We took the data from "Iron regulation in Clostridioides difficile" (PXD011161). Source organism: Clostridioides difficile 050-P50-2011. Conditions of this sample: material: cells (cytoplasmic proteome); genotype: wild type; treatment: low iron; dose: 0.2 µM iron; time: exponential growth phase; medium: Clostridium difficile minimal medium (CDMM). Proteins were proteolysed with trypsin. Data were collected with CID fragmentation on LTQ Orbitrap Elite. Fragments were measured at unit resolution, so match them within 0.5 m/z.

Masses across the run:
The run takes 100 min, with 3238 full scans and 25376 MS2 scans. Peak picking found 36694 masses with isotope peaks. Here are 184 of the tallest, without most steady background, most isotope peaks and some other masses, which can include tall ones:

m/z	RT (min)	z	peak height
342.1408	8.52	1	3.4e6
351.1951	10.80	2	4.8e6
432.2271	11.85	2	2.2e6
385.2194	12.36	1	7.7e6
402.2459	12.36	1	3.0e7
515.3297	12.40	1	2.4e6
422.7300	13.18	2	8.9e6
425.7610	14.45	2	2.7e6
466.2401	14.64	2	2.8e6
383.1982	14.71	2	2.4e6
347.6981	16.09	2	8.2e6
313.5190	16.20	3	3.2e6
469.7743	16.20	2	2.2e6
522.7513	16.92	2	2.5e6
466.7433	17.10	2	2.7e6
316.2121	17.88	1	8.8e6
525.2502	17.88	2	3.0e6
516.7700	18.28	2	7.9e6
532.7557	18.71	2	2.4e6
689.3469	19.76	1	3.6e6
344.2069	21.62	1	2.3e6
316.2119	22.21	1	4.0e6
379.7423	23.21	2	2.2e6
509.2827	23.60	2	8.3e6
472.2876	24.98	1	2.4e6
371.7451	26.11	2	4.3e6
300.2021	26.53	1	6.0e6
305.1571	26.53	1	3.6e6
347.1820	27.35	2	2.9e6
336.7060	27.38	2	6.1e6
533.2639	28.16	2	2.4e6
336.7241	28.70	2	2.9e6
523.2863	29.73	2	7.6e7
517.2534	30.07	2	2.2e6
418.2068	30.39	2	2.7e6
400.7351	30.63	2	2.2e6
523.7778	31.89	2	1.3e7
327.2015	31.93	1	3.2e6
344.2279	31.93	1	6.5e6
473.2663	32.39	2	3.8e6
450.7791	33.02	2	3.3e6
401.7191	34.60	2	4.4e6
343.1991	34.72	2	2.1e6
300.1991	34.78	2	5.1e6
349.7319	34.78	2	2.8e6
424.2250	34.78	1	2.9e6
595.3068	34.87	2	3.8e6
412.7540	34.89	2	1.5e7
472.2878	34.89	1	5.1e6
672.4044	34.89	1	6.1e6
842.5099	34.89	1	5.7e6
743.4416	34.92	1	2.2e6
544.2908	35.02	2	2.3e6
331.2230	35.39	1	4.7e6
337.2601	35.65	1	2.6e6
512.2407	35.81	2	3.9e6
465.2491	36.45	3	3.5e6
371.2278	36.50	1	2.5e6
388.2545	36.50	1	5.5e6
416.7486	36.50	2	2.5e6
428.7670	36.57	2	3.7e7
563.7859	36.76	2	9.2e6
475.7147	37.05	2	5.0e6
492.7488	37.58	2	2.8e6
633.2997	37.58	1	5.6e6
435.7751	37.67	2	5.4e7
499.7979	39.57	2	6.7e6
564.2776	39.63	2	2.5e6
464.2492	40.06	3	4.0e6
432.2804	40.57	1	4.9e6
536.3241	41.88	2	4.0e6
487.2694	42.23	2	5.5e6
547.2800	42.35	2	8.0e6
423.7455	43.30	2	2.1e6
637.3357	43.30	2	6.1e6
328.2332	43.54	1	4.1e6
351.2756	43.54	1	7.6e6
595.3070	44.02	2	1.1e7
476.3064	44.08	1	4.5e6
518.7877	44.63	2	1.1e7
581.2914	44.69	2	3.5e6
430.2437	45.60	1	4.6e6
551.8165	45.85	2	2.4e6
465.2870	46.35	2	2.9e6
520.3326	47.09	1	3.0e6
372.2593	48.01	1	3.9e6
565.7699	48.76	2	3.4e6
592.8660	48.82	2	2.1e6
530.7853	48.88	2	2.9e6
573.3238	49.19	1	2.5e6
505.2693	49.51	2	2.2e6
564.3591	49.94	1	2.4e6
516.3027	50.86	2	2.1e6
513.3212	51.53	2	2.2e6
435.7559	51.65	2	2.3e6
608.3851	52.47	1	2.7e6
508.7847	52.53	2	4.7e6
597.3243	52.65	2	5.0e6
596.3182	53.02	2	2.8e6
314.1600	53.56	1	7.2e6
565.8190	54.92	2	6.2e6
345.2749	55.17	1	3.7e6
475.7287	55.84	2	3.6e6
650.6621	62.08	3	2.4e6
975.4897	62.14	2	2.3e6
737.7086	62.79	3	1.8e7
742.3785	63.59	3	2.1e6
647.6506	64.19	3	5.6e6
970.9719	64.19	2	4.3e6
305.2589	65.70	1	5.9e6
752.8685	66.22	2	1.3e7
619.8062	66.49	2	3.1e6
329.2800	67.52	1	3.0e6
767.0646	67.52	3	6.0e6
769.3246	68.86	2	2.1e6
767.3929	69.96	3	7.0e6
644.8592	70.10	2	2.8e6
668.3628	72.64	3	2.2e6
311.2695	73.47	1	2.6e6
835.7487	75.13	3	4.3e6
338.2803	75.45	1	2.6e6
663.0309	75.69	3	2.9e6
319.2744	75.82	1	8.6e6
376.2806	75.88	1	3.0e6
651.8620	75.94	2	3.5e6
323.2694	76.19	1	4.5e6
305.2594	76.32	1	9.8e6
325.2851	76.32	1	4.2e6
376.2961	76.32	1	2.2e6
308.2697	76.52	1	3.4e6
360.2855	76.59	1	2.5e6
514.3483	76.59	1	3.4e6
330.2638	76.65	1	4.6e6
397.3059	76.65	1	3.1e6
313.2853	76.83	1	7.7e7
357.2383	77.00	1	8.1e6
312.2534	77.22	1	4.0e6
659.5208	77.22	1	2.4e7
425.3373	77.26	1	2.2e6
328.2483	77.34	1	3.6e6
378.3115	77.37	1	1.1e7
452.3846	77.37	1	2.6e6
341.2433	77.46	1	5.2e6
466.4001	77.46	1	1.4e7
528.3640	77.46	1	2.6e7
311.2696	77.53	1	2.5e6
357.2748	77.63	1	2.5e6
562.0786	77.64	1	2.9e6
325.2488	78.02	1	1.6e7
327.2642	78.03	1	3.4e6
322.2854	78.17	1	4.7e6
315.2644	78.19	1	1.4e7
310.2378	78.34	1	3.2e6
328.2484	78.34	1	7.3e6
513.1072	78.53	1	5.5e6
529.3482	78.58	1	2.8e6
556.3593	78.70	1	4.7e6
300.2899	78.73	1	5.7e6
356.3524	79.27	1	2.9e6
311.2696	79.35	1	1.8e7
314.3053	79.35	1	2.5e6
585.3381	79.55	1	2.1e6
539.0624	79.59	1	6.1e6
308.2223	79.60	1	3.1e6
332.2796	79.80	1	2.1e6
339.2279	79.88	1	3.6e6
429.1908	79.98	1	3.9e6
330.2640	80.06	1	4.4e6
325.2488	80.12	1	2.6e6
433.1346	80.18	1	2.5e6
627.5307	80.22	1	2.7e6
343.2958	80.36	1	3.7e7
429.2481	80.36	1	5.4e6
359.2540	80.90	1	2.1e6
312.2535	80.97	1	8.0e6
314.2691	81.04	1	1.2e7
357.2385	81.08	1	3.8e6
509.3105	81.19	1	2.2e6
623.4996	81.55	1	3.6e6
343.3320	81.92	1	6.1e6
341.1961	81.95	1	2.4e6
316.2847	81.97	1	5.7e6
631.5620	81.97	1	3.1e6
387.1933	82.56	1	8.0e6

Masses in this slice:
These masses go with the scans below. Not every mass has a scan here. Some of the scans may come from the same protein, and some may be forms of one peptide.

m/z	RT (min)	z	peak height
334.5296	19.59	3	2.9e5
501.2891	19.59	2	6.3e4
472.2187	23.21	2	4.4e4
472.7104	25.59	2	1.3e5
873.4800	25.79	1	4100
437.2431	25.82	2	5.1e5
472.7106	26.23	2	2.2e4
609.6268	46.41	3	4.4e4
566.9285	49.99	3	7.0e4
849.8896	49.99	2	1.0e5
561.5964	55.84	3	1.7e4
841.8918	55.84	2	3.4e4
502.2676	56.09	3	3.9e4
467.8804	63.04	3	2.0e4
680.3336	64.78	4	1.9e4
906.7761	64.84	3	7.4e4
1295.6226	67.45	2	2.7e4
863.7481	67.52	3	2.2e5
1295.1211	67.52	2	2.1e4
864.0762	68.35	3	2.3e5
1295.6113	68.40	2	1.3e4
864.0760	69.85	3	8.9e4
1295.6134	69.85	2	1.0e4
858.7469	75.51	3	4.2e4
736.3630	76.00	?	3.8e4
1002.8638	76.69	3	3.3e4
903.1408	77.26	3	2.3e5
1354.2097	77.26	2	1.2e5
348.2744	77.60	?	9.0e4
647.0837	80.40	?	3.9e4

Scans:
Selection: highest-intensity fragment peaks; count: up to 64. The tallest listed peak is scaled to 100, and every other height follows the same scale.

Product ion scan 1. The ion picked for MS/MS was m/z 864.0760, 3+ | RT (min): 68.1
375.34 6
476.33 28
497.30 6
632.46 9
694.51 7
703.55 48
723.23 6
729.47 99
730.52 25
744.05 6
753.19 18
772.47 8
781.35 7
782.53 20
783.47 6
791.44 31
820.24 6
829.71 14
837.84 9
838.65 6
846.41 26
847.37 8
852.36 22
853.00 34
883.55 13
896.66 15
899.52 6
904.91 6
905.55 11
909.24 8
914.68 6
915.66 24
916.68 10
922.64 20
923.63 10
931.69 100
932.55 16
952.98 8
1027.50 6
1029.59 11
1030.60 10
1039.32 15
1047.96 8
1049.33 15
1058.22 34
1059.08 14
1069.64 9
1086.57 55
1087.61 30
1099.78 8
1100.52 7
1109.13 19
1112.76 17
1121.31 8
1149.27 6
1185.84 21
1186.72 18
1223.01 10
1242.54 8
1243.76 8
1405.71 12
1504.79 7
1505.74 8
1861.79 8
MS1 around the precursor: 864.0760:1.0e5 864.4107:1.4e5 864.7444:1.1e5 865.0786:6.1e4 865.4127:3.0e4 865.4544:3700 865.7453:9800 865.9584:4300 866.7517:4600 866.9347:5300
Rank 1: TTM[Oxidation]FN[Deamidated]GLTGSSQYVGNWPGVTVEK
Estimated confidence: almost certain, 98%
Source protein: Ferrous iron transport protein B (feoB1, Q18BZ8)
Fragment ions:
y3+ 375.34
y4+ 476.33
b4+ 497.30
y6+ 632.46
b13-H2O++ 694.51
b13++ 703.55
y7+ 729.47
y7+ isotope 730.52
b14-H2O++ 744.05
b14++ 753.19
b15-H2O++ 772.47
b15++ 781.35
b7+ or y14++ 782.53
b16-H2O++ 829.71
b8+ 883.55
y17++ 904.91
y8+ 915.66
y8+ isotope 916.68
b17-H2O++ or b9-H2O+ 922.64
b17++ 931.69
b10+ 1027.50
y9+ 1029.59
y20++ 1047.96
b20-H2O++ 1049.33
b20++ 1058.22
y10-NH3+ 1069.64
y10+ 1086.57
y10+ isotope 1087.61
b21-H2O++ 1099.78
y21++ 1121.31
b22-H2O++ 1149.27
y11+ 1185.84
y11+ isotope 1186.72
b23++ 1223.01
b12+ 1242.54
b13+ 1405.71
b14+ 1504.79
b17+ 1861.79

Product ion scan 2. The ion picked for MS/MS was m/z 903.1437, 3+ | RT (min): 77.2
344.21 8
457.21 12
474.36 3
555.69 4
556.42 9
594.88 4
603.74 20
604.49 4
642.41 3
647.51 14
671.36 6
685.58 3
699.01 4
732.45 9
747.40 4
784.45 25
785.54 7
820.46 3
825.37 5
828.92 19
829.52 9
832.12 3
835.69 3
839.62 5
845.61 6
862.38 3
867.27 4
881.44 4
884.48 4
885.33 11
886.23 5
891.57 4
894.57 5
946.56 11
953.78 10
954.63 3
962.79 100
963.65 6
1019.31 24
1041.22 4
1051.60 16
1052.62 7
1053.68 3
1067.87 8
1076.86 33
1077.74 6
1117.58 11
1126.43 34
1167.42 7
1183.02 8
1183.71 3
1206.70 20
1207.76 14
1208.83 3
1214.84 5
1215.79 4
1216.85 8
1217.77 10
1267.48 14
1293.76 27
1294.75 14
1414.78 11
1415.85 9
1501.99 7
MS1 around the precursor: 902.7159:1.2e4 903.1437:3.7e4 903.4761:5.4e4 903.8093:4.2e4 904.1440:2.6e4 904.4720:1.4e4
Rank 1: DVEIVDLPGIYSLSPYTLEEVVTR
Estimated confidence: almost certain, 99%
Source protein: Ferrous iron transport protein B (feoB1, Q18BZ8)
Fragment ions:
b3+ 344.21
b4+ 457.21
y4+ 474.36
b5+ 556.42
b12-H2O++ 642.41
y11++ 647.51
b6+ 671.36
b13-H2O++ 699.01
y6+ 732.45
y13++ 747.40
b7+ 784.45
b7+ isotope 785.54
y14++ 828.92
y7+ 845.61
y15++ 885.33
y8+ 946.56
y17-H2O++ 953.78
y17++ 962.79
y18++ 1019.31
b10+ 1051.60
b10+ isotope 1052.62
y19++ 1076.86
b20++ 1117.58
y20++ 1126.43
y21++ 1183.02
y10+ 1206.70
y10+ isotope 1207.76
b22++ 1216.85
b23++ 1267.48
y11+ 1293.76
y11+ isotope 1294.75
b13+ 1414.78
b13+ isotope 1415.85

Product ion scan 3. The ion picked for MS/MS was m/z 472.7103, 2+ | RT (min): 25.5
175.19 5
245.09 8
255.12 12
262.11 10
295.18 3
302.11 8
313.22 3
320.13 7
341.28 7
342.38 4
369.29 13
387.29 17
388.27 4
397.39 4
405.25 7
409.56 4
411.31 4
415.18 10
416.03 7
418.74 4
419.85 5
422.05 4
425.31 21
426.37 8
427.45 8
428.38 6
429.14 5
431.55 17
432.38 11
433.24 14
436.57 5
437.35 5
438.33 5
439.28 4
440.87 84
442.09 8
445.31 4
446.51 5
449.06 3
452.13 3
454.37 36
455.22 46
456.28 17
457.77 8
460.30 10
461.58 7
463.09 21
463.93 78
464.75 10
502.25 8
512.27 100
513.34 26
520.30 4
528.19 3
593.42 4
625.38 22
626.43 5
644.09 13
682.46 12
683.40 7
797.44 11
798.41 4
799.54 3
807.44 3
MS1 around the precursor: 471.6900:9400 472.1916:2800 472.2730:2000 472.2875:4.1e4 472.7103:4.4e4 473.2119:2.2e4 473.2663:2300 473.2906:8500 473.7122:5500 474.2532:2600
Rank 1: M[Oxidation]N[Deamidated]GISYSR
Estimated confidence: almost certain, 99%
Source protein: Large ribosomal subunit protein bL20 (rplT, Q189N4)
Fragment ions:
y1+ 175.19
y2+ 262.11
b3-H2O+ 302.11
y5++ 313.22
b3+ 320.13
a4+ 405.25
b4-H2O+ 415.18
y3+ 425.31
y3+ isotope 426.37
b4+ 433.24
precursor-H2O++ 463.93
b5-H2O+ 502.25
y4+ 512.27
y4+ isotope 513.34
b5+ 520.30
y5+ 625.38
y5+ isotope 626.43
y6+ 682.46
y7+ 797.44
y7+ isotope 798.41

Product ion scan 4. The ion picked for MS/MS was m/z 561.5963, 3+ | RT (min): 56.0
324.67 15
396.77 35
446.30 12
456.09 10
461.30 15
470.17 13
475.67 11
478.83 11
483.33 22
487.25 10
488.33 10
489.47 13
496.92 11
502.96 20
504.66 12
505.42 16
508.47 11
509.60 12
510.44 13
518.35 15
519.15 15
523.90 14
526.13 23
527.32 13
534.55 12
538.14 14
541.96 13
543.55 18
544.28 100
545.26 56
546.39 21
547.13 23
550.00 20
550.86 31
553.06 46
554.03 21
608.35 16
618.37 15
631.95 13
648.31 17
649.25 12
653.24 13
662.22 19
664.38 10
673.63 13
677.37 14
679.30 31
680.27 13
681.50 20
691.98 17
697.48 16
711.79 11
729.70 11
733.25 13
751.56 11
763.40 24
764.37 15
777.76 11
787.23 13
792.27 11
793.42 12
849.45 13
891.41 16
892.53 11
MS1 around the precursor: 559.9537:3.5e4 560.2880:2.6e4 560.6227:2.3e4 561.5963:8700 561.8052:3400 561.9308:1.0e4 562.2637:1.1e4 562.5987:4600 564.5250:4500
Rank 1: M[Oxidation]LSEMAIQDPEGFAK
Estimated confidence: highly likely, 85%
Alternative assignments: MLSEM[Oxidation]AIQDPEGFAK [less likely, 10%]
The site of the modification is ambiguous.
Source protein: Large ribosomal subunit protein bL20 (rplT, Q189N4)
Fragment ions under the best match:
b7++ 396.77
y8++ 446.30
y9++ 502.96
b9++ 518.35
y6+ 648.31
b6+ 679.30
b6+ isotope 680.27
y13++ 711.79
y7+ 763.40
y7+ isotope 764.37
b7+ 792.27
y8+ 891.41
y8+ isotope 892.53

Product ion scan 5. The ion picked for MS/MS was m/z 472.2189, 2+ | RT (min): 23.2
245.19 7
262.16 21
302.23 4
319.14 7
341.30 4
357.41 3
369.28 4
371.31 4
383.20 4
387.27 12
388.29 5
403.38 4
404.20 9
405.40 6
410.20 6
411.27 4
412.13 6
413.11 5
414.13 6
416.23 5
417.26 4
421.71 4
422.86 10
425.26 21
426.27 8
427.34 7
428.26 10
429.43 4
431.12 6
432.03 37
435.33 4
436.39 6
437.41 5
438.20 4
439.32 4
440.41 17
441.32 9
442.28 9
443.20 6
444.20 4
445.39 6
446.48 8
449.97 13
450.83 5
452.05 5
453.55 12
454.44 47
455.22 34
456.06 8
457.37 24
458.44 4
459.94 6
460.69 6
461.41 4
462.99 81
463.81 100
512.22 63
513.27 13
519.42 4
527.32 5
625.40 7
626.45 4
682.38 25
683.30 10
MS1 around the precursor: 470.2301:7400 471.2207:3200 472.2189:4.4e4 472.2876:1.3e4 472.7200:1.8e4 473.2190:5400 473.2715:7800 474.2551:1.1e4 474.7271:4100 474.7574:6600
Compared with scan 3, the neutral mass is about 0.98 Da lighter. Shared peaks include scan 3's y3+, y4+, y5+ and y6+.
Rank 1: M[Oxidation]NGISYSR
Estimated confidence: almost certain, 98%
Source protein: Large ribosomal subunit protein bL20 (rplT, Q189N4)
Fragment ions:
y2+ or b2+ 262.16
b3+ 319.14
a4+ 404.20
y3+ 425.26
y3+ isotope 426.27
precursor-H2O++ 462.99
y4+ 512.22
y4+ isotope 513.27
y5+ 625.40
y6+ 682.38
y6+ isotope 683.30

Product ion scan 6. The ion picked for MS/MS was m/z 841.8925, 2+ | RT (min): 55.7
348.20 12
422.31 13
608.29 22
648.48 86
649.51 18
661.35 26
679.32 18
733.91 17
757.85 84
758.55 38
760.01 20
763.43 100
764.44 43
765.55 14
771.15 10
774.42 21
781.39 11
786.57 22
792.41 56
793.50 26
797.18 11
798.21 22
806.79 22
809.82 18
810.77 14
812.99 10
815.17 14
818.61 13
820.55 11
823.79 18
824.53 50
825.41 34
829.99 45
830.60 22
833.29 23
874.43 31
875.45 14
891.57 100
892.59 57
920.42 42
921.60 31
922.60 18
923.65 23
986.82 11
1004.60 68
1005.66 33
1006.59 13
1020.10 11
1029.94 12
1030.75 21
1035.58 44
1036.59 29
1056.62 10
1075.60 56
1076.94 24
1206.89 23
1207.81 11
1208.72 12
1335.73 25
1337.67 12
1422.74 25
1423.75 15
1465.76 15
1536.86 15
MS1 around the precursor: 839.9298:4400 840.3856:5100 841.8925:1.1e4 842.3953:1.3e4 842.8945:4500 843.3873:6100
Same neutral mass as scan 4, at another charge and at about the same time. Shared peaks include scan 4's b6+, b7+, y6+, y7+ and y8+.
Rank 1: M[Oxidation]LSEMAIQDPEGFAK
Estimated confidence: almost certain, 99%
Source protein: Large ribosomal subunit protein bL20 (rplT, Q189N4)
Fragment ions:
b3+ 348.20
y4+ 422.31
b5+ 608.29
y6+ 648.48
y6+ isotope 649.51
b6-H2O+ 661.35
b6+ 679.32
y7+ 763.43
y7+ isotope 764.44
b7-H2O+ 774.42
b7+ 792.41
b7+ isotope 793.50
y8-NH3+ 874.43
y8-NH3+ isotope 875.45
y8+ 891.57
y8+ isotope 892.59
b8+ 920.42
b8+ isotope 921.60
y9+ 1004.60
y9+ isotope 1005.66
b9+ 1035.58
b9+ isotope 1036.59
y10+ 1075.60
y12+ 1335.73
y13+ 1422.74
y13+ isotope 1423.75
b13+ 1465.76
b14+ 1536.86

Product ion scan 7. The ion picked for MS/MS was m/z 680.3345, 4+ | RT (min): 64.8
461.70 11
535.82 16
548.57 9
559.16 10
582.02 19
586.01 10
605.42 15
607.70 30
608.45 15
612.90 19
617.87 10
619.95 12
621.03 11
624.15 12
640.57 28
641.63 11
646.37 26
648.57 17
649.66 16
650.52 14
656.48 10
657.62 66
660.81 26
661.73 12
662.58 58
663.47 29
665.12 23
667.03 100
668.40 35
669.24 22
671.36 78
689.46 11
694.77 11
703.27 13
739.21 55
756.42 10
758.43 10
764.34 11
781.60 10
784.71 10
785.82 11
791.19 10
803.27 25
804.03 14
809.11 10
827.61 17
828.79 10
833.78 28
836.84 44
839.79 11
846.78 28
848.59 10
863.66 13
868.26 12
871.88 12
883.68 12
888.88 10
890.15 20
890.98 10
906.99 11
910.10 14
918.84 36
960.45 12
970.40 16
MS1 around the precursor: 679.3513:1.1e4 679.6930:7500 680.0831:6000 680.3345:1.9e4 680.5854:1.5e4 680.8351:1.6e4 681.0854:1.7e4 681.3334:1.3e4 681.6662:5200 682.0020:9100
Rank 1: TTM[Oxidation]FN[Deamidated]GLTGSSQYVGNWPGVTVEKK
Estimated confidence: less likely, 35%
Alternative assignments: TTM[Oxidation]FNGLTGSSQYVGN[Deamidated]WPGVTVEKK [less likely, 30%]; none of these [less likely, 35%]
The site of the modification is ambiguous.
Source protein: Ferrous iron transport protein B (feoB1, Q18BZ8), if the peptide is right
Fragment ions under the best match:
y12++ 657.62
y13++ 739.21
b7-H2O+ 764.34
b15++ 781.60
y16++ 890.15
y17++ 918.84

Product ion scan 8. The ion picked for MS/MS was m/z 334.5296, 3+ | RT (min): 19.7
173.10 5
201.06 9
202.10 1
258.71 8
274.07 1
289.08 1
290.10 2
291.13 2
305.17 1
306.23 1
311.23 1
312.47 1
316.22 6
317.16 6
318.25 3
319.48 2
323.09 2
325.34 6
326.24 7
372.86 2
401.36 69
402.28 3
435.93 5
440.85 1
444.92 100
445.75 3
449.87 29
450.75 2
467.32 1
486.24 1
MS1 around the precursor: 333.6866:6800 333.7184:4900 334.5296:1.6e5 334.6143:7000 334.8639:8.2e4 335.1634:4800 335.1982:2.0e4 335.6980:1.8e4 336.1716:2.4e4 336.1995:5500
Rank 1: LSGVEVNRK
Estimated confidence: almost certain, 98%
Source protein: Large ribosomal subunit protein bL20 (rplT, Q189N4)
Fragment ions:
b2+ 201.06
y4++ 258.71
y7++ 401.36
y8++ 444.92

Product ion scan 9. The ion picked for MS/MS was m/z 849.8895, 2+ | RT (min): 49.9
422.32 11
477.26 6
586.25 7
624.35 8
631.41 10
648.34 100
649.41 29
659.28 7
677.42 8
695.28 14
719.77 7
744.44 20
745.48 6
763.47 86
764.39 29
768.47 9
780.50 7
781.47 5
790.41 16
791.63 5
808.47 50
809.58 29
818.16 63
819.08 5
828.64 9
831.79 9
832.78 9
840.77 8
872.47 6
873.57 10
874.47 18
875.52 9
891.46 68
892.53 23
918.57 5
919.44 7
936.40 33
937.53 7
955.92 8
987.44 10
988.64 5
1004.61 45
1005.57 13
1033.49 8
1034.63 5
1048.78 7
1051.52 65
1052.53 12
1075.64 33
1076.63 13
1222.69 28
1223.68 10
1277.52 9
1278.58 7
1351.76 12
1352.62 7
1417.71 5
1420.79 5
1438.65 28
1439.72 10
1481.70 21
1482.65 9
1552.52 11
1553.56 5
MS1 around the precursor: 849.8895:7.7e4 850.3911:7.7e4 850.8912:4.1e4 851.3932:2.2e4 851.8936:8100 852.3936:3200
Compared with scan 6, the neutral mass is about 15.99 Da heavier. The peaks in common include that scan's y4+, y6+, y7+, y8+, y9+ and y10+. Shifted by that mass: that scan's b5+ to 624.35, b6+ to 695.28, b7+ to 808.47, b8+ to 936.40, b9+ to 1051.52.
Rank 1: M[Oxidation]LSEM[Oxidation]AIQDPEGFAK
Estimated confidence: almost certain, 99%
Source protein: Large ribosomal subunit protein bL20 (rplT, Q189N4)
Fragment ions:
y4+ 422.32
b4+ 477.26
b5+ 624.35
y6-NH3+ 631.41
y6+ 648.34
y6+ isotope 649.41
b6-H2O+ 677.42
b6+ 695.28
y7+ 763.47
y7+ isotope 764.39
a7+ 780.50
b7-H2O+ 790.41
b7+ 808.47
b7+ isotope 809.58
precursor-H2O++ 840.77
y8-H2O+ 873.57
y8-NH3+ 874.47
y8-NH3+ isotope 875.52
y8+ 891.46
y8+ isotope 892.53
b8-H2O+ 918.57
b8-NH3+ 919.44
b8+ 936.40
b8+ isotope 937.53
y9+ 1004.61
y9+ isotope 1005.57
b9-H2O+ 1033.49
b9+ 1051.52
b9+ isotope 1052.53
y10+ 1075.64
y10+ isotope 1076.63
y11+ 1222.69
y11+ isotope 1223.68
b11+ 1277.52
b11+ isotope 1278.58
y12+ 1351.76
y12+ isotope 1352.62
y13-H2O+ 1420.79
y13+ 1438.65
y13+ isotope 1439.72
b13+ 1481.70
b13+ isotope 1482.65

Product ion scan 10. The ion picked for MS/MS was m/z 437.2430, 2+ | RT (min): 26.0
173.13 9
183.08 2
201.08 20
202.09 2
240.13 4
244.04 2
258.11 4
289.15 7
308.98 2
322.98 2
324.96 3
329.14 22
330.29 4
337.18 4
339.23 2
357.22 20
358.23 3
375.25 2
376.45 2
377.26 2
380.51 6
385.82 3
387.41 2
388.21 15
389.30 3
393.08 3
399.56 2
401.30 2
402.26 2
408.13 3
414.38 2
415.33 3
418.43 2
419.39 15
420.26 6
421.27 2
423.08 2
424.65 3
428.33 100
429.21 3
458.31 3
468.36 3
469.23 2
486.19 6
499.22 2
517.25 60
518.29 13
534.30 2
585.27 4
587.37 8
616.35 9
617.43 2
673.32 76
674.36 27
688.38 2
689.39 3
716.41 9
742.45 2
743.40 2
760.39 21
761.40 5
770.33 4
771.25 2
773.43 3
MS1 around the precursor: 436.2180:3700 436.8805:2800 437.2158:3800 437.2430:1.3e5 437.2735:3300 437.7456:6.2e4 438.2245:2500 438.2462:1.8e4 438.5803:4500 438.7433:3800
Rank 1: LSGVEVNR
Estimated confidence: almost certain, 99%
Source protein: Large ribosomal subunit protein bL20 (rplT, Q189N4)
Fragment ions:
a2+ 173.13
b2-H2O+ 183.08
b2+ 201.08
b3-H2O+ 240.13
b3+ 258.11
y2+ 289.15
y6++ 337.18
b4+ 357.22
b4+ isotope 358.23
y3+ 388.21
y3+ isotope 389.30
precursor-H2O++ 428.33
b5+ 486.19
y4-H2O+ 499.22
y4+ 517.25
y4+ isotope 518.29
b6+ 585.27
y5+ 616.35
y5+ isotope 617.43
y6+ 673.32
y6+ isotope 674.36
y7-NH3+ 743.40
y7+ 760.39
y7+ isotope 761.40

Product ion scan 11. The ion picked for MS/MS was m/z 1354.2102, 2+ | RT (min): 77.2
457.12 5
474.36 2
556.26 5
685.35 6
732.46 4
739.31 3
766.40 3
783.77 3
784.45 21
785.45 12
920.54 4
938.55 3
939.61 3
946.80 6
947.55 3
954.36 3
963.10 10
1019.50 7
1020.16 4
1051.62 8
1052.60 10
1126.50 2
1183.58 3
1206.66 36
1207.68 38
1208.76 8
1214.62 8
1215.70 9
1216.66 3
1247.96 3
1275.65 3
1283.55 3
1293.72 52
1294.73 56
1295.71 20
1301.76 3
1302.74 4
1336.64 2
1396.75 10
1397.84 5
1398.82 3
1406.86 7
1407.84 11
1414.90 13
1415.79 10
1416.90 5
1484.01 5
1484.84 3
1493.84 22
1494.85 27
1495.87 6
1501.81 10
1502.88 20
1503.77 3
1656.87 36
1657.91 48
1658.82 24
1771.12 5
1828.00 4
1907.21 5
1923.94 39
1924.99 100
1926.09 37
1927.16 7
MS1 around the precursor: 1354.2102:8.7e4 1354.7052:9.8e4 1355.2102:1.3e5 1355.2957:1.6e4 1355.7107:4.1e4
Same neutral mass as scan 2, in a different charge state and at about the same time. The peaks in common include scan 2's b5+, b7+, b10+, b13+, y4+, y6+, y10+ and y11+.
Rank 1: DVEIVDLPGIYSLSPYTLEEVVTR
Estimated confidence: almost certain, 99%
Source protein: Ferrous iron transport protein B (feoB1, Q18BZ8)
Fragment ions:
b4+ 457.12
y4+ 474.36
b5+ 556.26
y6+ 732.46
b7-H2O+ 766.40
b7+ 784.45
b7+ isotope 785.45
b9-H2O+ 920.54
b9+ 938.55
b9+ isotope 939.61
b10+ 1051.62
y10+ 1206.66
b11+ 1214.62
y11-H2O+ 1275.65
b12-H2O+ 1283.55
y11+ 1293.72
b12+ 1301.76
b13-H2O+ 1396.75
b13-H2O+ isotope 1397.84
y12+ 1406.86
b13+ 1414.90
b13+ isotope 1415.79
y13+ 1493.84
b14+ 1501.81
y14+ 1656.87
y17+ 1923.94

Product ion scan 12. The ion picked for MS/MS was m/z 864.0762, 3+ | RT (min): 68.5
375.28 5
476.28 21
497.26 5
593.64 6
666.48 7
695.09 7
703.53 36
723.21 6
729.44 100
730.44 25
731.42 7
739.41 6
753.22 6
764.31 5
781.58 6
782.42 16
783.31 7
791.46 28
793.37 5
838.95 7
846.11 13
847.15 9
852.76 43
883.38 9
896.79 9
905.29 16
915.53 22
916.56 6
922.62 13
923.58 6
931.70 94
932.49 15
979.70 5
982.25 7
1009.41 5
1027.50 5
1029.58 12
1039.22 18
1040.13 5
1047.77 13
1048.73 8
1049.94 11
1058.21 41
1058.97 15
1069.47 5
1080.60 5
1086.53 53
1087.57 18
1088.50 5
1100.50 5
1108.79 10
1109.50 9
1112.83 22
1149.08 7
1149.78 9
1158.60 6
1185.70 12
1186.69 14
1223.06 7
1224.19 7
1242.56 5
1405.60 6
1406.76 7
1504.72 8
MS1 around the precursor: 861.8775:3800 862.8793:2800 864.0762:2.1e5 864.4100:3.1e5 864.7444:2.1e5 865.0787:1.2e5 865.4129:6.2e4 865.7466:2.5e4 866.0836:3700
The same precursor as scan 1 and at about the same time. The peaks in common include that scan's y4+, y7+, y8+, y9+, y10+, y11+, y17++ and y20++.
Rank 1: TTM[Oxidation]FN[Deamidated]GLTGSSQYVGNWPGVTVEK
Estimated confidence: almost certain, 98%
Source protein: Ferrous iron transport protein B (feoB1, Q18BZ8)
Fragment ions:
y3+ 375.28
y4+ 476.28
b4+ 497.26
b13++ 703.53
y7+ 729.44
y7+ isotope 730.44
b7-H2O+ 764.31
b15++ 781.58
b7+ or y14++ 782.42
b8+ 883.38
y17++ 905.29
y8+ 915.53
y8+ isotope 916.56
b17-H2O++ 922.62
b17++ 931.70
b10-H2O+ 1009.41
b10+ 1027.50
y9+ 1029.58
y20++ 1047.77
b20++ 1058.21
y10-NH3+ 1069.47
y10+ 1086.53
y10+ isotope 1087.57
b21++ 1108.79
b22-H2O++ 1149.08
y11+ 1185.70
b12+ 1242.56
b13+ 1405.60
b14+ 1504.72

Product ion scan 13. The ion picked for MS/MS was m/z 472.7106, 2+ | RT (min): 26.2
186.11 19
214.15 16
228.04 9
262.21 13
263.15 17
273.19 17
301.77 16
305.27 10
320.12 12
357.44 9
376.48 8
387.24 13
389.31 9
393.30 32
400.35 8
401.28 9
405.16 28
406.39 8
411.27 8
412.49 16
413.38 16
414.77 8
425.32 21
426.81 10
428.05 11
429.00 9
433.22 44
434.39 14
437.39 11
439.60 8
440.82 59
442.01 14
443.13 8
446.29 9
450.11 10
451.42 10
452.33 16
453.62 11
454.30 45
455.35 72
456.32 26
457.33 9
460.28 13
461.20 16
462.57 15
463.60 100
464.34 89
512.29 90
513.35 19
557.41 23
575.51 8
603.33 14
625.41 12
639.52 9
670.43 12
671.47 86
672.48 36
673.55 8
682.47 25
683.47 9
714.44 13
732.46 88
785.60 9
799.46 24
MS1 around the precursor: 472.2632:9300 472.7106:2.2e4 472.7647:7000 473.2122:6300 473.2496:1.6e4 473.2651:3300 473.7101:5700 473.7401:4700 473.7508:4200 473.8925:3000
Same precursor as scan 3. The peaks in common include scan 3's b3+, b4+, y2+, y3+, y4+, y5+ and y6+.
Rank 1: M[Oxidation]N[Deamidated]GISYSR
Estimated confidence: almost certain, 99%
Source protein: Large ribosomal subunit protein bL20 (rplT, Q189N4)
Fragment ions:
y2+ 262.21
b2+ 263.15
b3+ 320.12
y3+ 425.32
b4+ 433.22
b4+ isotope 434.39
precursor-H2O++ 463.60
y4+ 512.29
y4+ isotope 513.35
y5+ 625.41
y6+ 682.47
y6+ isotope 683.47

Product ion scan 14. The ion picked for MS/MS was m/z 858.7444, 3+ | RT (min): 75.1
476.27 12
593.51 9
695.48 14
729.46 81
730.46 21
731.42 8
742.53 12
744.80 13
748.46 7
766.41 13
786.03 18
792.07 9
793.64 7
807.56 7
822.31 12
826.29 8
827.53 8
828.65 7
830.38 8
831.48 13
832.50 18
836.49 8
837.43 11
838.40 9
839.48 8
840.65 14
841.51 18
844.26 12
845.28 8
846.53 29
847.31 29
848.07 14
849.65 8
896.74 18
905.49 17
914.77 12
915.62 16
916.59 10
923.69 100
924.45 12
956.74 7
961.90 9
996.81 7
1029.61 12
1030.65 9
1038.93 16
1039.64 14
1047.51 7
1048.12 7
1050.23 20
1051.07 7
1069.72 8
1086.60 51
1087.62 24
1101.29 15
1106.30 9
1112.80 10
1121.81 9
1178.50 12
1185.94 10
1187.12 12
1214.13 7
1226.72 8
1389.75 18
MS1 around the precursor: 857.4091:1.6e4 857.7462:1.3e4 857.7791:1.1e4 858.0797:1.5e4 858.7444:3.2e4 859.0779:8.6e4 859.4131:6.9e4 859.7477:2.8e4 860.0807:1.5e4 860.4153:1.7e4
Relative to scan 1, this peptide measures about 15.99 Da lighter. Shared peaks include that scan's y4+, y7+, y8+, y9+, y10+ and y20++. Shifted by that mass, divided by the ion's charge: scan 1's b12+ to 1226.72, b13+ to 1389.75, b13++ to 695.48, b14++ to 744.80, b17++ to 923.69.
Rank 1: TTMFN[Deamidated]GLTGSSQYVGNWPGVTVEK
Estimated confidence: highly likely, 90%
Source protein: Ferrous iron transport protein B (feoB1, Q18BZ8)
Fragment ions:
y4+ 476.27
y11++ 593.51
b13++ 695.48
y7+ 729.46
y7+ isotope 730.46
b14++ 744.80
b7-H2O+ 748.46
b7+ 766.41
y15++ 826.29
b16++ 830.38
y8+ 915.62
y8+ isotope 916.59
b17++ 923.69
y9+ 1029.61
y9+ isotope 1030.65
y20++ 1047.51
b20++ 1050.23
y10-NH3+ 1069.72
y10+ 1086.60
y10+ isotope 1087.62
b12+ 1226.72
b13+ 1389.75

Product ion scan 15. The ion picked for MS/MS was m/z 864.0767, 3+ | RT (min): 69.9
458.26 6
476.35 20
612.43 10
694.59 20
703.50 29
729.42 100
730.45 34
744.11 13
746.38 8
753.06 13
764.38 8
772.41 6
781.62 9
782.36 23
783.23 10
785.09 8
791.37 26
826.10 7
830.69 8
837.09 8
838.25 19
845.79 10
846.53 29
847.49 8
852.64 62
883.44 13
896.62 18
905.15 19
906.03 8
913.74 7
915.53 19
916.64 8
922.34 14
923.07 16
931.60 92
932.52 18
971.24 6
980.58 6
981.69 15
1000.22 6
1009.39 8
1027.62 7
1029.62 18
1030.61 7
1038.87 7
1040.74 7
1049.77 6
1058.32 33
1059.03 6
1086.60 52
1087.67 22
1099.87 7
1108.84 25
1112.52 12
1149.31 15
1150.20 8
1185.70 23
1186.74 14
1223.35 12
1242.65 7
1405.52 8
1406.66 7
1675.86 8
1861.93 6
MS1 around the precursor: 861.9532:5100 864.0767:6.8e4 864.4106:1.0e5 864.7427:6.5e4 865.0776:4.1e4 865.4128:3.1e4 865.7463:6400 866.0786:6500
Same precursor as scan 12. The peaks in common include that scan's b21++, y4+, y7+, y8+, y9+, y10+, y11+ and y17++.
Rank 1: TTM[Oxidation]FN[Deamidated]GLTGSSQYVGNWPGVTVEK
Estimated confidence: highly likely, 90%
Source protein: Ferrous iron transport protein B (feoB1, Q18BZ8)
Fragment ions:
y4+ 476.35
b13-H2O++ 694.59
b13++ 703.50
y7+ 729.42
y7+ isotope 730.45
b14-H2O++ 744.11
b14++ 753.06
b7-H2O+ 764.38
b15-H2O++ 772.41
b15++ 781.62
b7+ 782.36
b7+ isotope 783.23
y15++ 826.10
b16++ 838.25
b8+ 883.44
y17++ 905.15
y8+ 915.53
y8+ isotope 916.64
b9-H2O+ or b17-H2O++ 922.34
b17++ 931.60
b10-H2O+ 1009.39
b10+ 1027.62
y9+ 1029.62
y9+ isotope 1030.61
b20++ 1058.32
y10+ 1086.60
y10+ isotope 1087.67
b21++ 1108.84
y21-NH3++ or y21-H2O++ 1112.52
b22-H2O++ 1149.31
y11+ 1185.70
y11+ isotope 1186.74
b12+ 1242.65
b13+ 1405.52
b13+ isotope 1406.66
b16+ 1675.86
b17+ 1861.93

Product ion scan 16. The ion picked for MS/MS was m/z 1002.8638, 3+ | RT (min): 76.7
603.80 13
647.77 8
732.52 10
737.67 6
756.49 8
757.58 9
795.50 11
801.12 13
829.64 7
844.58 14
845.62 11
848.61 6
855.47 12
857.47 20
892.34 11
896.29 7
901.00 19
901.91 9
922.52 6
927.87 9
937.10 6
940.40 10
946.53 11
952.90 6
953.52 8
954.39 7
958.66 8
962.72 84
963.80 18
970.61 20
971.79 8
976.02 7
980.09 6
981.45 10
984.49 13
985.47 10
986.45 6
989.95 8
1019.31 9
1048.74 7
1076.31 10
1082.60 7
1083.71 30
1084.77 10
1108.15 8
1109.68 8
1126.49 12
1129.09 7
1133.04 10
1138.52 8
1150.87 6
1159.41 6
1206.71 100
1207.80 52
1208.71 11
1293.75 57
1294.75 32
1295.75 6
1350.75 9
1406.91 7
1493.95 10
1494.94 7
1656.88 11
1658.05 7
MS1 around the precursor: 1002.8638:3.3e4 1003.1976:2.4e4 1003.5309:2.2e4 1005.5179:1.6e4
Relative to scan 2, this peptide measures about 299.16 Da heavier. The peaks in common include that scan's y6+, y8+, y10+, y11+, y17++, y18++ and y20++. Moved by the same mass: scan 2's b4+ to 756.49 (b7+ here), b5+ to 855.47 (b8+ here), b6+ to 970.61 (b9+ here), b7+ to 1083.71 (b10+ here), b10+ to 1350.75 (b13+ here).
Rank 1: GNKDVEIVDLPGIYSLSPYTLEEVVTR
Estimated confidence: almost certain, 99%
Source protein: Ferrous iron transport protein B (feoB1, Q18BZ8)
Fragment ions:
y6+ 732.52
b7+ 756.49
b14++ 757.58
b15++ 801.12
b16-H2O++ 848.61
b8+ 855.47
b16++ 857.47
b17-H2O++ 892.34
b17++ 901.00
y8+ 946.53
b9-NH3+ or y17-H2O++ 953.52
y17++ 962.72
b9+ 970.61
b9+ isotope 971.79
y18++ 1019.31
b10+ 1083.71
b10+ isotope 1084.77
y9+ 1109.68
y20++ 1126.49
b21-H2O++ 1129.09
b21++ 1138.52
y10+ 1206.71
y10+ isotope 1207.80
y11+ 1293.75
y11+ isotope 1294.75
b13+ 1350.75
y12+ 1406.91
y13+ 1493.95
y13+ isotope 1494.94
y14+ 1656.88
y14+ isotope 1658.05

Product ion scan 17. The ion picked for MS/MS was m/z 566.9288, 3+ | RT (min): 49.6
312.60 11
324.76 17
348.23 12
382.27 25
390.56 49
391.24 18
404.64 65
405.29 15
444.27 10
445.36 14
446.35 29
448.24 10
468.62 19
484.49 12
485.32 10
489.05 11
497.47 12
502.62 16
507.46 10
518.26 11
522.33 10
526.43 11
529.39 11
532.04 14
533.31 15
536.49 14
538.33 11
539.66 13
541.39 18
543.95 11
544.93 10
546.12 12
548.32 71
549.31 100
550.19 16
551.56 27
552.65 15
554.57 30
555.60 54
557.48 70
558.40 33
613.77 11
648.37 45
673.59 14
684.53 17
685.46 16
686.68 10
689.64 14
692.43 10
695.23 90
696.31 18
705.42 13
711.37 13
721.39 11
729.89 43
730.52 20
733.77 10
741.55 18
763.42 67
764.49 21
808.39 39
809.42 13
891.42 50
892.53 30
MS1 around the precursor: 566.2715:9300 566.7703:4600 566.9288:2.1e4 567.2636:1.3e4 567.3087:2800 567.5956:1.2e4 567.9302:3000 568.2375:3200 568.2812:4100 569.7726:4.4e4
Same neutral mass as scan 9, in a different charge state and at about the same time. Shared peaks include that scan's b6+, b7+, y6+, y7+ and y8+.
Rank 1: M[Oxidation]LSEM[Oxidation]AIQDPEGFAK
Estimated confidence: almost certain, 99%
Source protein: Large ribosomal subunit protein bL20 (rplT, Q189N4)
Fragment ions:
y7++ 382.27
b7++ 404.64
y8++ 446.35
b9++ 526.43
y5-H2O+ 533.31
y10++ 538.33
y6+ 648.37
b6+ 695.23
b6+ isotope 696.31
b13++ 741.55
y7+ 763.42
y7+ isotope 764.49
b7+ 808.39
b7+ isotope 809.42
y8+ 891.42
y8+ isotope 892.53

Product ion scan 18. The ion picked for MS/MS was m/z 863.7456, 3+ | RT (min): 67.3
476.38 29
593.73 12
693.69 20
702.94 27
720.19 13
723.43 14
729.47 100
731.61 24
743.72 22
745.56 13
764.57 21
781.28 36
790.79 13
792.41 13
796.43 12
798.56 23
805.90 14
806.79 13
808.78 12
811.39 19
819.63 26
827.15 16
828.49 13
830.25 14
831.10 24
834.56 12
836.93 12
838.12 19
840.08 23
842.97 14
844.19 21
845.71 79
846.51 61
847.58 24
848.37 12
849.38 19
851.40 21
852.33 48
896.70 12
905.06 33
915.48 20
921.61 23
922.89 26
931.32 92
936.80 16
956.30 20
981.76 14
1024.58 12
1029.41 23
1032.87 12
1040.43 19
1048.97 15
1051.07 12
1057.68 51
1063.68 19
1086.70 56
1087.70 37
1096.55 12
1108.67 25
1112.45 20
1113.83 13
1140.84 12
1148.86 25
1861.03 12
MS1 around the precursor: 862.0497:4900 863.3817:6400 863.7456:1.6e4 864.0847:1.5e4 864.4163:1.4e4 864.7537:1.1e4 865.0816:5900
Compared with scan 1, this peptide measures about 0.99 Da lighter. The peaks in common include scan 1's b17++, y4+, y7+, y8+, y9+, y10+ and y17++.
Rank 1: TTM[Oxidation]FNGLTGSSQYVGNWPGVTVEK
Estimated confidence: highly likely, 90%
Source protein: Ferrous iron transport protein B (feoB1, Q18BZ8)
Fragment ions:
y4+ 476.38
b13++ 702.94
y7+ 729.47
b7+ or b15++ 781.28
b16++ 838.12
y16-H2O++ 845.71
y17++ 905.06
y8+ 915.48
b17++ 931.32
y9+ 1029.41
b20++ 1057.68
y10+ 1086.70
y10+ isotope 1087.70
b11-NH3+ 1096.55
b22-H2O++ 1148.86
b17+ 1861.03

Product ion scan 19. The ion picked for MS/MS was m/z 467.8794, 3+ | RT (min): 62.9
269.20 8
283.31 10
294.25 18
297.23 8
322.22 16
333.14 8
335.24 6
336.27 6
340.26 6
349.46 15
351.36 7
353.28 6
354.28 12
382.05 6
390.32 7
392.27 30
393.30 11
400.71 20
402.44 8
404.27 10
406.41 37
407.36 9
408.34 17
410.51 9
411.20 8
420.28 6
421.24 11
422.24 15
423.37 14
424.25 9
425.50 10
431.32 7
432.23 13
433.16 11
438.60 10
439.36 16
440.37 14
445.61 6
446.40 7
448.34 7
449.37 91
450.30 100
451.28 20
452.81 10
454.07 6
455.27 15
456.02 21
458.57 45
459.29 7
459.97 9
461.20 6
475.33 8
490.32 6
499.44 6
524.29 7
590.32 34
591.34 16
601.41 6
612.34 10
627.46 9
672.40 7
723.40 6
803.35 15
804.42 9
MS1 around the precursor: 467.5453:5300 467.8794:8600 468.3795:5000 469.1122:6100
Rank 1: none found

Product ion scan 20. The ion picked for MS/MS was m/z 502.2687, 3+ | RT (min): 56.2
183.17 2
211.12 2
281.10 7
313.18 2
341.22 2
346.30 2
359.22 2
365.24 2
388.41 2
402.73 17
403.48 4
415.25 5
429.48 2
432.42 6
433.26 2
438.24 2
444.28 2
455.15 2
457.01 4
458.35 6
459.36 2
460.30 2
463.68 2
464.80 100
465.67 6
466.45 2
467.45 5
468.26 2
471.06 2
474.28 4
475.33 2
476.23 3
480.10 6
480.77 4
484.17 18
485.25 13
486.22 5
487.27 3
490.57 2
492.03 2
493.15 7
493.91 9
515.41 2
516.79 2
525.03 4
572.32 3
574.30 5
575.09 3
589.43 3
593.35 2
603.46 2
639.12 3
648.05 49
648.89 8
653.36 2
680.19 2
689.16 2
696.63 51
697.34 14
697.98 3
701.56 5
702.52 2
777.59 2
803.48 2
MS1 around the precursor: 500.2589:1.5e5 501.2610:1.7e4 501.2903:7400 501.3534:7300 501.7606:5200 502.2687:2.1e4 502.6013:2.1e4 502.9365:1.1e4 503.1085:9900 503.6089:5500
Rank 1: LPFVDESKEAIEK
Estimated confidence: almost certain, 99%
Source protein: a variant or close relative of Ferrous iron transport protein B (feoB1, Q18BZ8)
Fragment ions:
a2+ 183.17
b2+ 211.12
y7++ 402.73
y12+++ 464.80
y8++ 467.45
y10++ 574.30
y5+ 589.43
y11++ 648.05
y12++ 696.63

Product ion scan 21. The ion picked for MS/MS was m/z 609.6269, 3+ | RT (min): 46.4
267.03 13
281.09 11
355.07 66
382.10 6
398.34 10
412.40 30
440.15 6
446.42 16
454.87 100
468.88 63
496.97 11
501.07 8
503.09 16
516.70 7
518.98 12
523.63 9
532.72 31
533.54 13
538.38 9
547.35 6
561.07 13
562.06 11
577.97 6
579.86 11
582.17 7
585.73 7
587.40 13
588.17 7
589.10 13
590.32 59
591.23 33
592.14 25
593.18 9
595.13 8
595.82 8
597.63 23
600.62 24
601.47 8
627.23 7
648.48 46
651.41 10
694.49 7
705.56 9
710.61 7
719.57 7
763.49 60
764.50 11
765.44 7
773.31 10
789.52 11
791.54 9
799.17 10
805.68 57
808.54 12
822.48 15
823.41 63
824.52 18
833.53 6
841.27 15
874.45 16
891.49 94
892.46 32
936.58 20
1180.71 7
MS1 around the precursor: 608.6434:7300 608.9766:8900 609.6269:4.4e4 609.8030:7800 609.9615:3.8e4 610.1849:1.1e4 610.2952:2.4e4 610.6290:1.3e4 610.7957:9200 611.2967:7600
Against scan 17, this peptide measures about 128.09 Da heavier. Recurring here: that scan's y6+, y7+, y8+, y8++ and y10++. Moved by the same mass, divided by the ion's charge: that scan's b6+ to 823.41 (b7+ here), b7+ to 936.58 (b8+ here), b7++ to 468.88 (b8++ here), b9++ to 590.32 (b10++ here), b13++ to 805.68 (b14++ here).
Rank 1: KM[Oxidation]LSEM[Oxidation]AIQDPEGFAK
Estimated confidence: almost certain, 99%
Source protein: Large ribosomal subunit protein bL20 (rplT, Q189N4)
Fragment ions:
b7++ 412.40
y8++ 446.42
b8++ 468.88
y9++ 503.09
b9++ 532.72
y10++ 538.38
b5-H2O+ 587.40
b10++ 590.32
y6+ 648.48
b12-H2O++ 694.49
y7+ 763.49
y7+ isotope 764.50
b14++ 805.68
b7+ 823.41
b7+ isotope 824.52
b15++ or y15-H2O++ 841.27
y8-NH3+ 874.45
y8+ 891.49
y8+ isotope 892.46
b8+ 936.58

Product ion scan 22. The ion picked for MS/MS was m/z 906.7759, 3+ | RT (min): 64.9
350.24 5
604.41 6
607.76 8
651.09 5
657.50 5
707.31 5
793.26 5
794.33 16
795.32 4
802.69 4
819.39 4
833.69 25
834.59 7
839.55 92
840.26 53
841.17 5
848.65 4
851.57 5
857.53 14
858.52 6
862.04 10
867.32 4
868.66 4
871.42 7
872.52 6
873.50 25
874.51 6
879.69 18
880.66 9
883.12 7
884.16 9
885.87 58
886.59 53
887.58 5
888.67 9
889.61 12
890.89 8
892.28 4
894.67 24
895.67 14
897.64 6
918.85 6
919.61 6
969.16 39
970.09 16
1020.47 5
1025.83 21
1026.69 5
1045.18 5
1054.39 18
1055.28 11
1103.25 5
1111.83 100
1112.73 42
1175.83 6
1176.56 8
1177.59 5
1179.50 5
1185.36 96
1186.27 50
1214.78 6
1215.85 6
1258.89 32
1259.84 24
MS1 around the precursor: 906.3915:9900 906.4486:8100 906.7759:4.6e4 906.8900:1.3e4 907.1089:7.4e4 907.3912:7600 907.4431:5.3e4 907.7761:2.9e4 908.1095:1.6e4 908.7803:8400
Against scan 15, this peptide measures about 128.10 Da heavier. Moved by the same mass, divided by the ion's charge: scan 15's y4+ to 604.41 (y5+ here), y7+ to 857.53 (y8+ here), y10+ to 1214.78 (y11+ here), y17++ to 969.16 (y18++ here).
Rank 1: TTM[Oxidation]FN[Deamidated]GLTGSSQYVGNWPGVTVEKK
Estimated confidence: highly likely, 90%
Source protein: Ferrous iron transport protein B (feoB1, Q18BZ8)
Fragment ions:
b3+ 350.24
y5+ 604.41
y11++ 607.76
y12++ 657.50
y14-H2O++ or y14-NH3++ 794.33
y23+++ or y8-H2O+ 839.55
y8+ 857.53
y8+ isotope 858.52
y24+++ 873.50
y18++ 969.16
y19++ 1025.83
y20++ 1054.39
y21++ 1111.83
y22++ 1185.36
y11+ 1214.78
y23++ 1258.89

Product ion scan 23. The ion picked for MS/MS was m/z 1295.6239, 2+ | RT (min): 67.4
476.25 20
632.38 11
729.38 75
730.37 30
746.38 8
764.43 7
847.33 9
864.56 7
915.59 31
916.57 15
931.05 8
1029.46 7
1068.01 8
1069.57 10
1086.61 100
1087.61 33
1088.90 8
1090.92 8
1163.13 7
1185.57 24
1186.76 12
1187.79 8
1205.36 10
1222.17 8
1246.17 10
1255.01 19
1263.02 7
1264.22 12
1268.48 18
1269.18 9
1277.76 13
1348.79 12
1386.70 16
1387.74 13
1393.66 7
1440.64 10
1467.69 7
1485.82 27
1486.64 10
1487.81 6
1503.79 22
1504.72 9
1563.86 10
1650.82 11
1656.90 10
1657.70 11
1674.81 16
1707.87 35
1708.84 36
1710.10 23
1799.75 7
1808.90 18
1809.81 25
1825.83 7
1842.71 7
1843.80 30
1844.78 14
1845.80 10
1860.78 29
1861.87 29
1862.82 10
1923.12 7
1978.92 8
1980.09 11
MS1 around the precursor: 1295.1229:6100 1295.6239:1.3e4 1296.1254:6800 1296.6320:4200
Rank 1: TTM[Oxidation]FNGLTGSSQYVGNWPGVTVEK as its M+1 isotope
Estimated confidence: almost certain, 99%
Source protein: Ferrous iron transport protein B (feoB1, Q18BZ8)
Fragment ions:
y4+ 476.25
y6+ 632.38
y7+ 729.38
y7+ isotope 730.37
b7-NH3+ 764.43
b8-H2O+ 864.56
y8+ 915.59
y8+ isotope 916.57
y9+ 1029.46
y10-NH3+ 1069.57
y10+ 1086.61
y10+ isotope 1087.61
y11+ 1185.57
y11+ isotope 1186.76
y12+ 1348.79
b13-H2O+ 1386.70
b13-H2O+ isotope 1387.74
b14-H2O+ 1485.82
b14+ 1503.79
b14+ isotope 1504.72
y14+ 1563.86
y15+ 1650.82
b16-H2O+ 1656.90
b16+ 1674.81
y16+ 1707.87
y16+ isotope 1708.84
y17+ 1808.90
y17+ isotope 1809.81
b17-H2O+ 1842.71
b17-NH3+ 1843.80
b17-NH3+ isotope 1844.78
b17+ 1860.78
b17+ isotope 1861.87
y19+ 1978.92
y19+ isotope 1980.09

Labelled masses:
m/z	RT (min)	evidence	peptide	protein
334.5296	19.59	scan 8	LSGVEVNRK	rplT
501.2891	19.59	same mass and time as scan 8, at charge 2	LSGVEVNRK	rplT
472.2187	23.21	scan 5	M[Oxidation]NGISYSR	rplT
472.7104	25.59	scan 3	M[Oxidation]N[Deamidated]GISYSR	rplT
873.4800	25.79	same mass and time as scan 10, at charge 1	LSGVEVNR	rplT
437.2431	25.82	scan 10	LSGVEVNR	rplT
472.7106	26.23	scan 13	M[Oxidation]N[Deamidated]GISYSR	rplT
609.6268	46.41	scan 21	KM[Oxidation]LSEM[Oxidation]AIQDPEGFAK	rplT
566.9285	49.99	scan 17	M[Oxidation]LSEM[Oxidation]AIQDPEGFAK	rplT
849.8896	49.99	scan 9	M[Oxidation]LSEM[Oxidation]AIQDPEGFAK	rplT
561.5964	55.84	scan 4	M[Oxidation]LSEMAIQDPEGFAK (site uncertain)	rplT
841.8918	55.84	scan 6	M[Oxidation]LSEMAIQDPEGFAK	rplT
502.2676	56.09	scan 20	LPFVDESKEAIEK	a variant or close relative of feoB1
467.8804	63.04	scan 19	unlabelled	-
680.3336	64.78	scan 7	TTM[Oxidation]FN[Deamidated]GLTGSSQYVGNWPGVTVEKK (only a guess)	feoB1, if the peptide is right
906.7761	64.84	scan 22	TTM[Oxidation]FN[Deamidated]GLTGSSQYVGNWPGVTVEKK	feoB1
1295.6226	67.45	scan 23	TTM[Oxidation]FNGLTGSSQYVGNWPGVTVEK as its M+1 isotope	feoB1
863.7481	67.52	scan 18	TTM[Oxidation]FNGLTGSSQYVGNWPGVTVEK	feoB1
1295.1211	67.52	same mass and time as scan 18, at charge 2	TTM[Oxidation]FNGLTGSSQYVGNWPGVTVEK	feoB1
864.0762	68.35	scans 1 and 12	TTM[Oxidation]FN[Deamidated]GLTGSSQYVGNWPGVTVEK	feoB1
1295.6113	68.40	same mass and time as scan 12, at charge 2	TTM[Oxidation]FN[Deamidated]GLTGSSQYVGNWPGVTVEK	feoB1
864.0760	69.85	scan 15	TTM[Oxidation]FN[Deamidated]GLTGSSQYVGNWPGVTVEK	feoB1
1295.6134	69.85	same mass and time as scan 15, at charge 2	TTM[Oxidation]FN[Deamidated]GLTGSSQYVGNWPGVTVEK	feoB1
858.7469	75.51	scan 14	TTMFN[Deamidated]GLTGSSQYVGNWPGVTVEK	feoB1
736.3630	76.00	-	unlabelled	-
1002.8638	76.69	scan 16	GNKDVEIVDLPGIYSLSPYTLEEVVTR	feoB1
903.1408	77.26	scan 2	DVEIVDLPGIYSLSPYTLEEVVTR	feoB1
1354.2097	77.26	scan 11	DVEIVDLPGIYSLSPYTLEEVVTR	feoB1
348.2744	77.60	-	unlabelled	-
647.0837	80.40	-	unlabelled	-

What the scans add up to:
- Scans 1, 2, 11, 12, 14, 15, 16, 18, 20, 22 and 23: 5 peptides of Ferrous iron transport protein B (feoB1, Q18BZ8) or of its close relatives. Scan 7 may belong here too.
- Scans 3, 4, 5, 6, 8, 9, 10, 13, 17 and 21: 5 peptides of Large ribosomal subunit protein bL20 (rplT, Q189N4). These scans cover residues 71-78 and 85-108 of its 118 residues.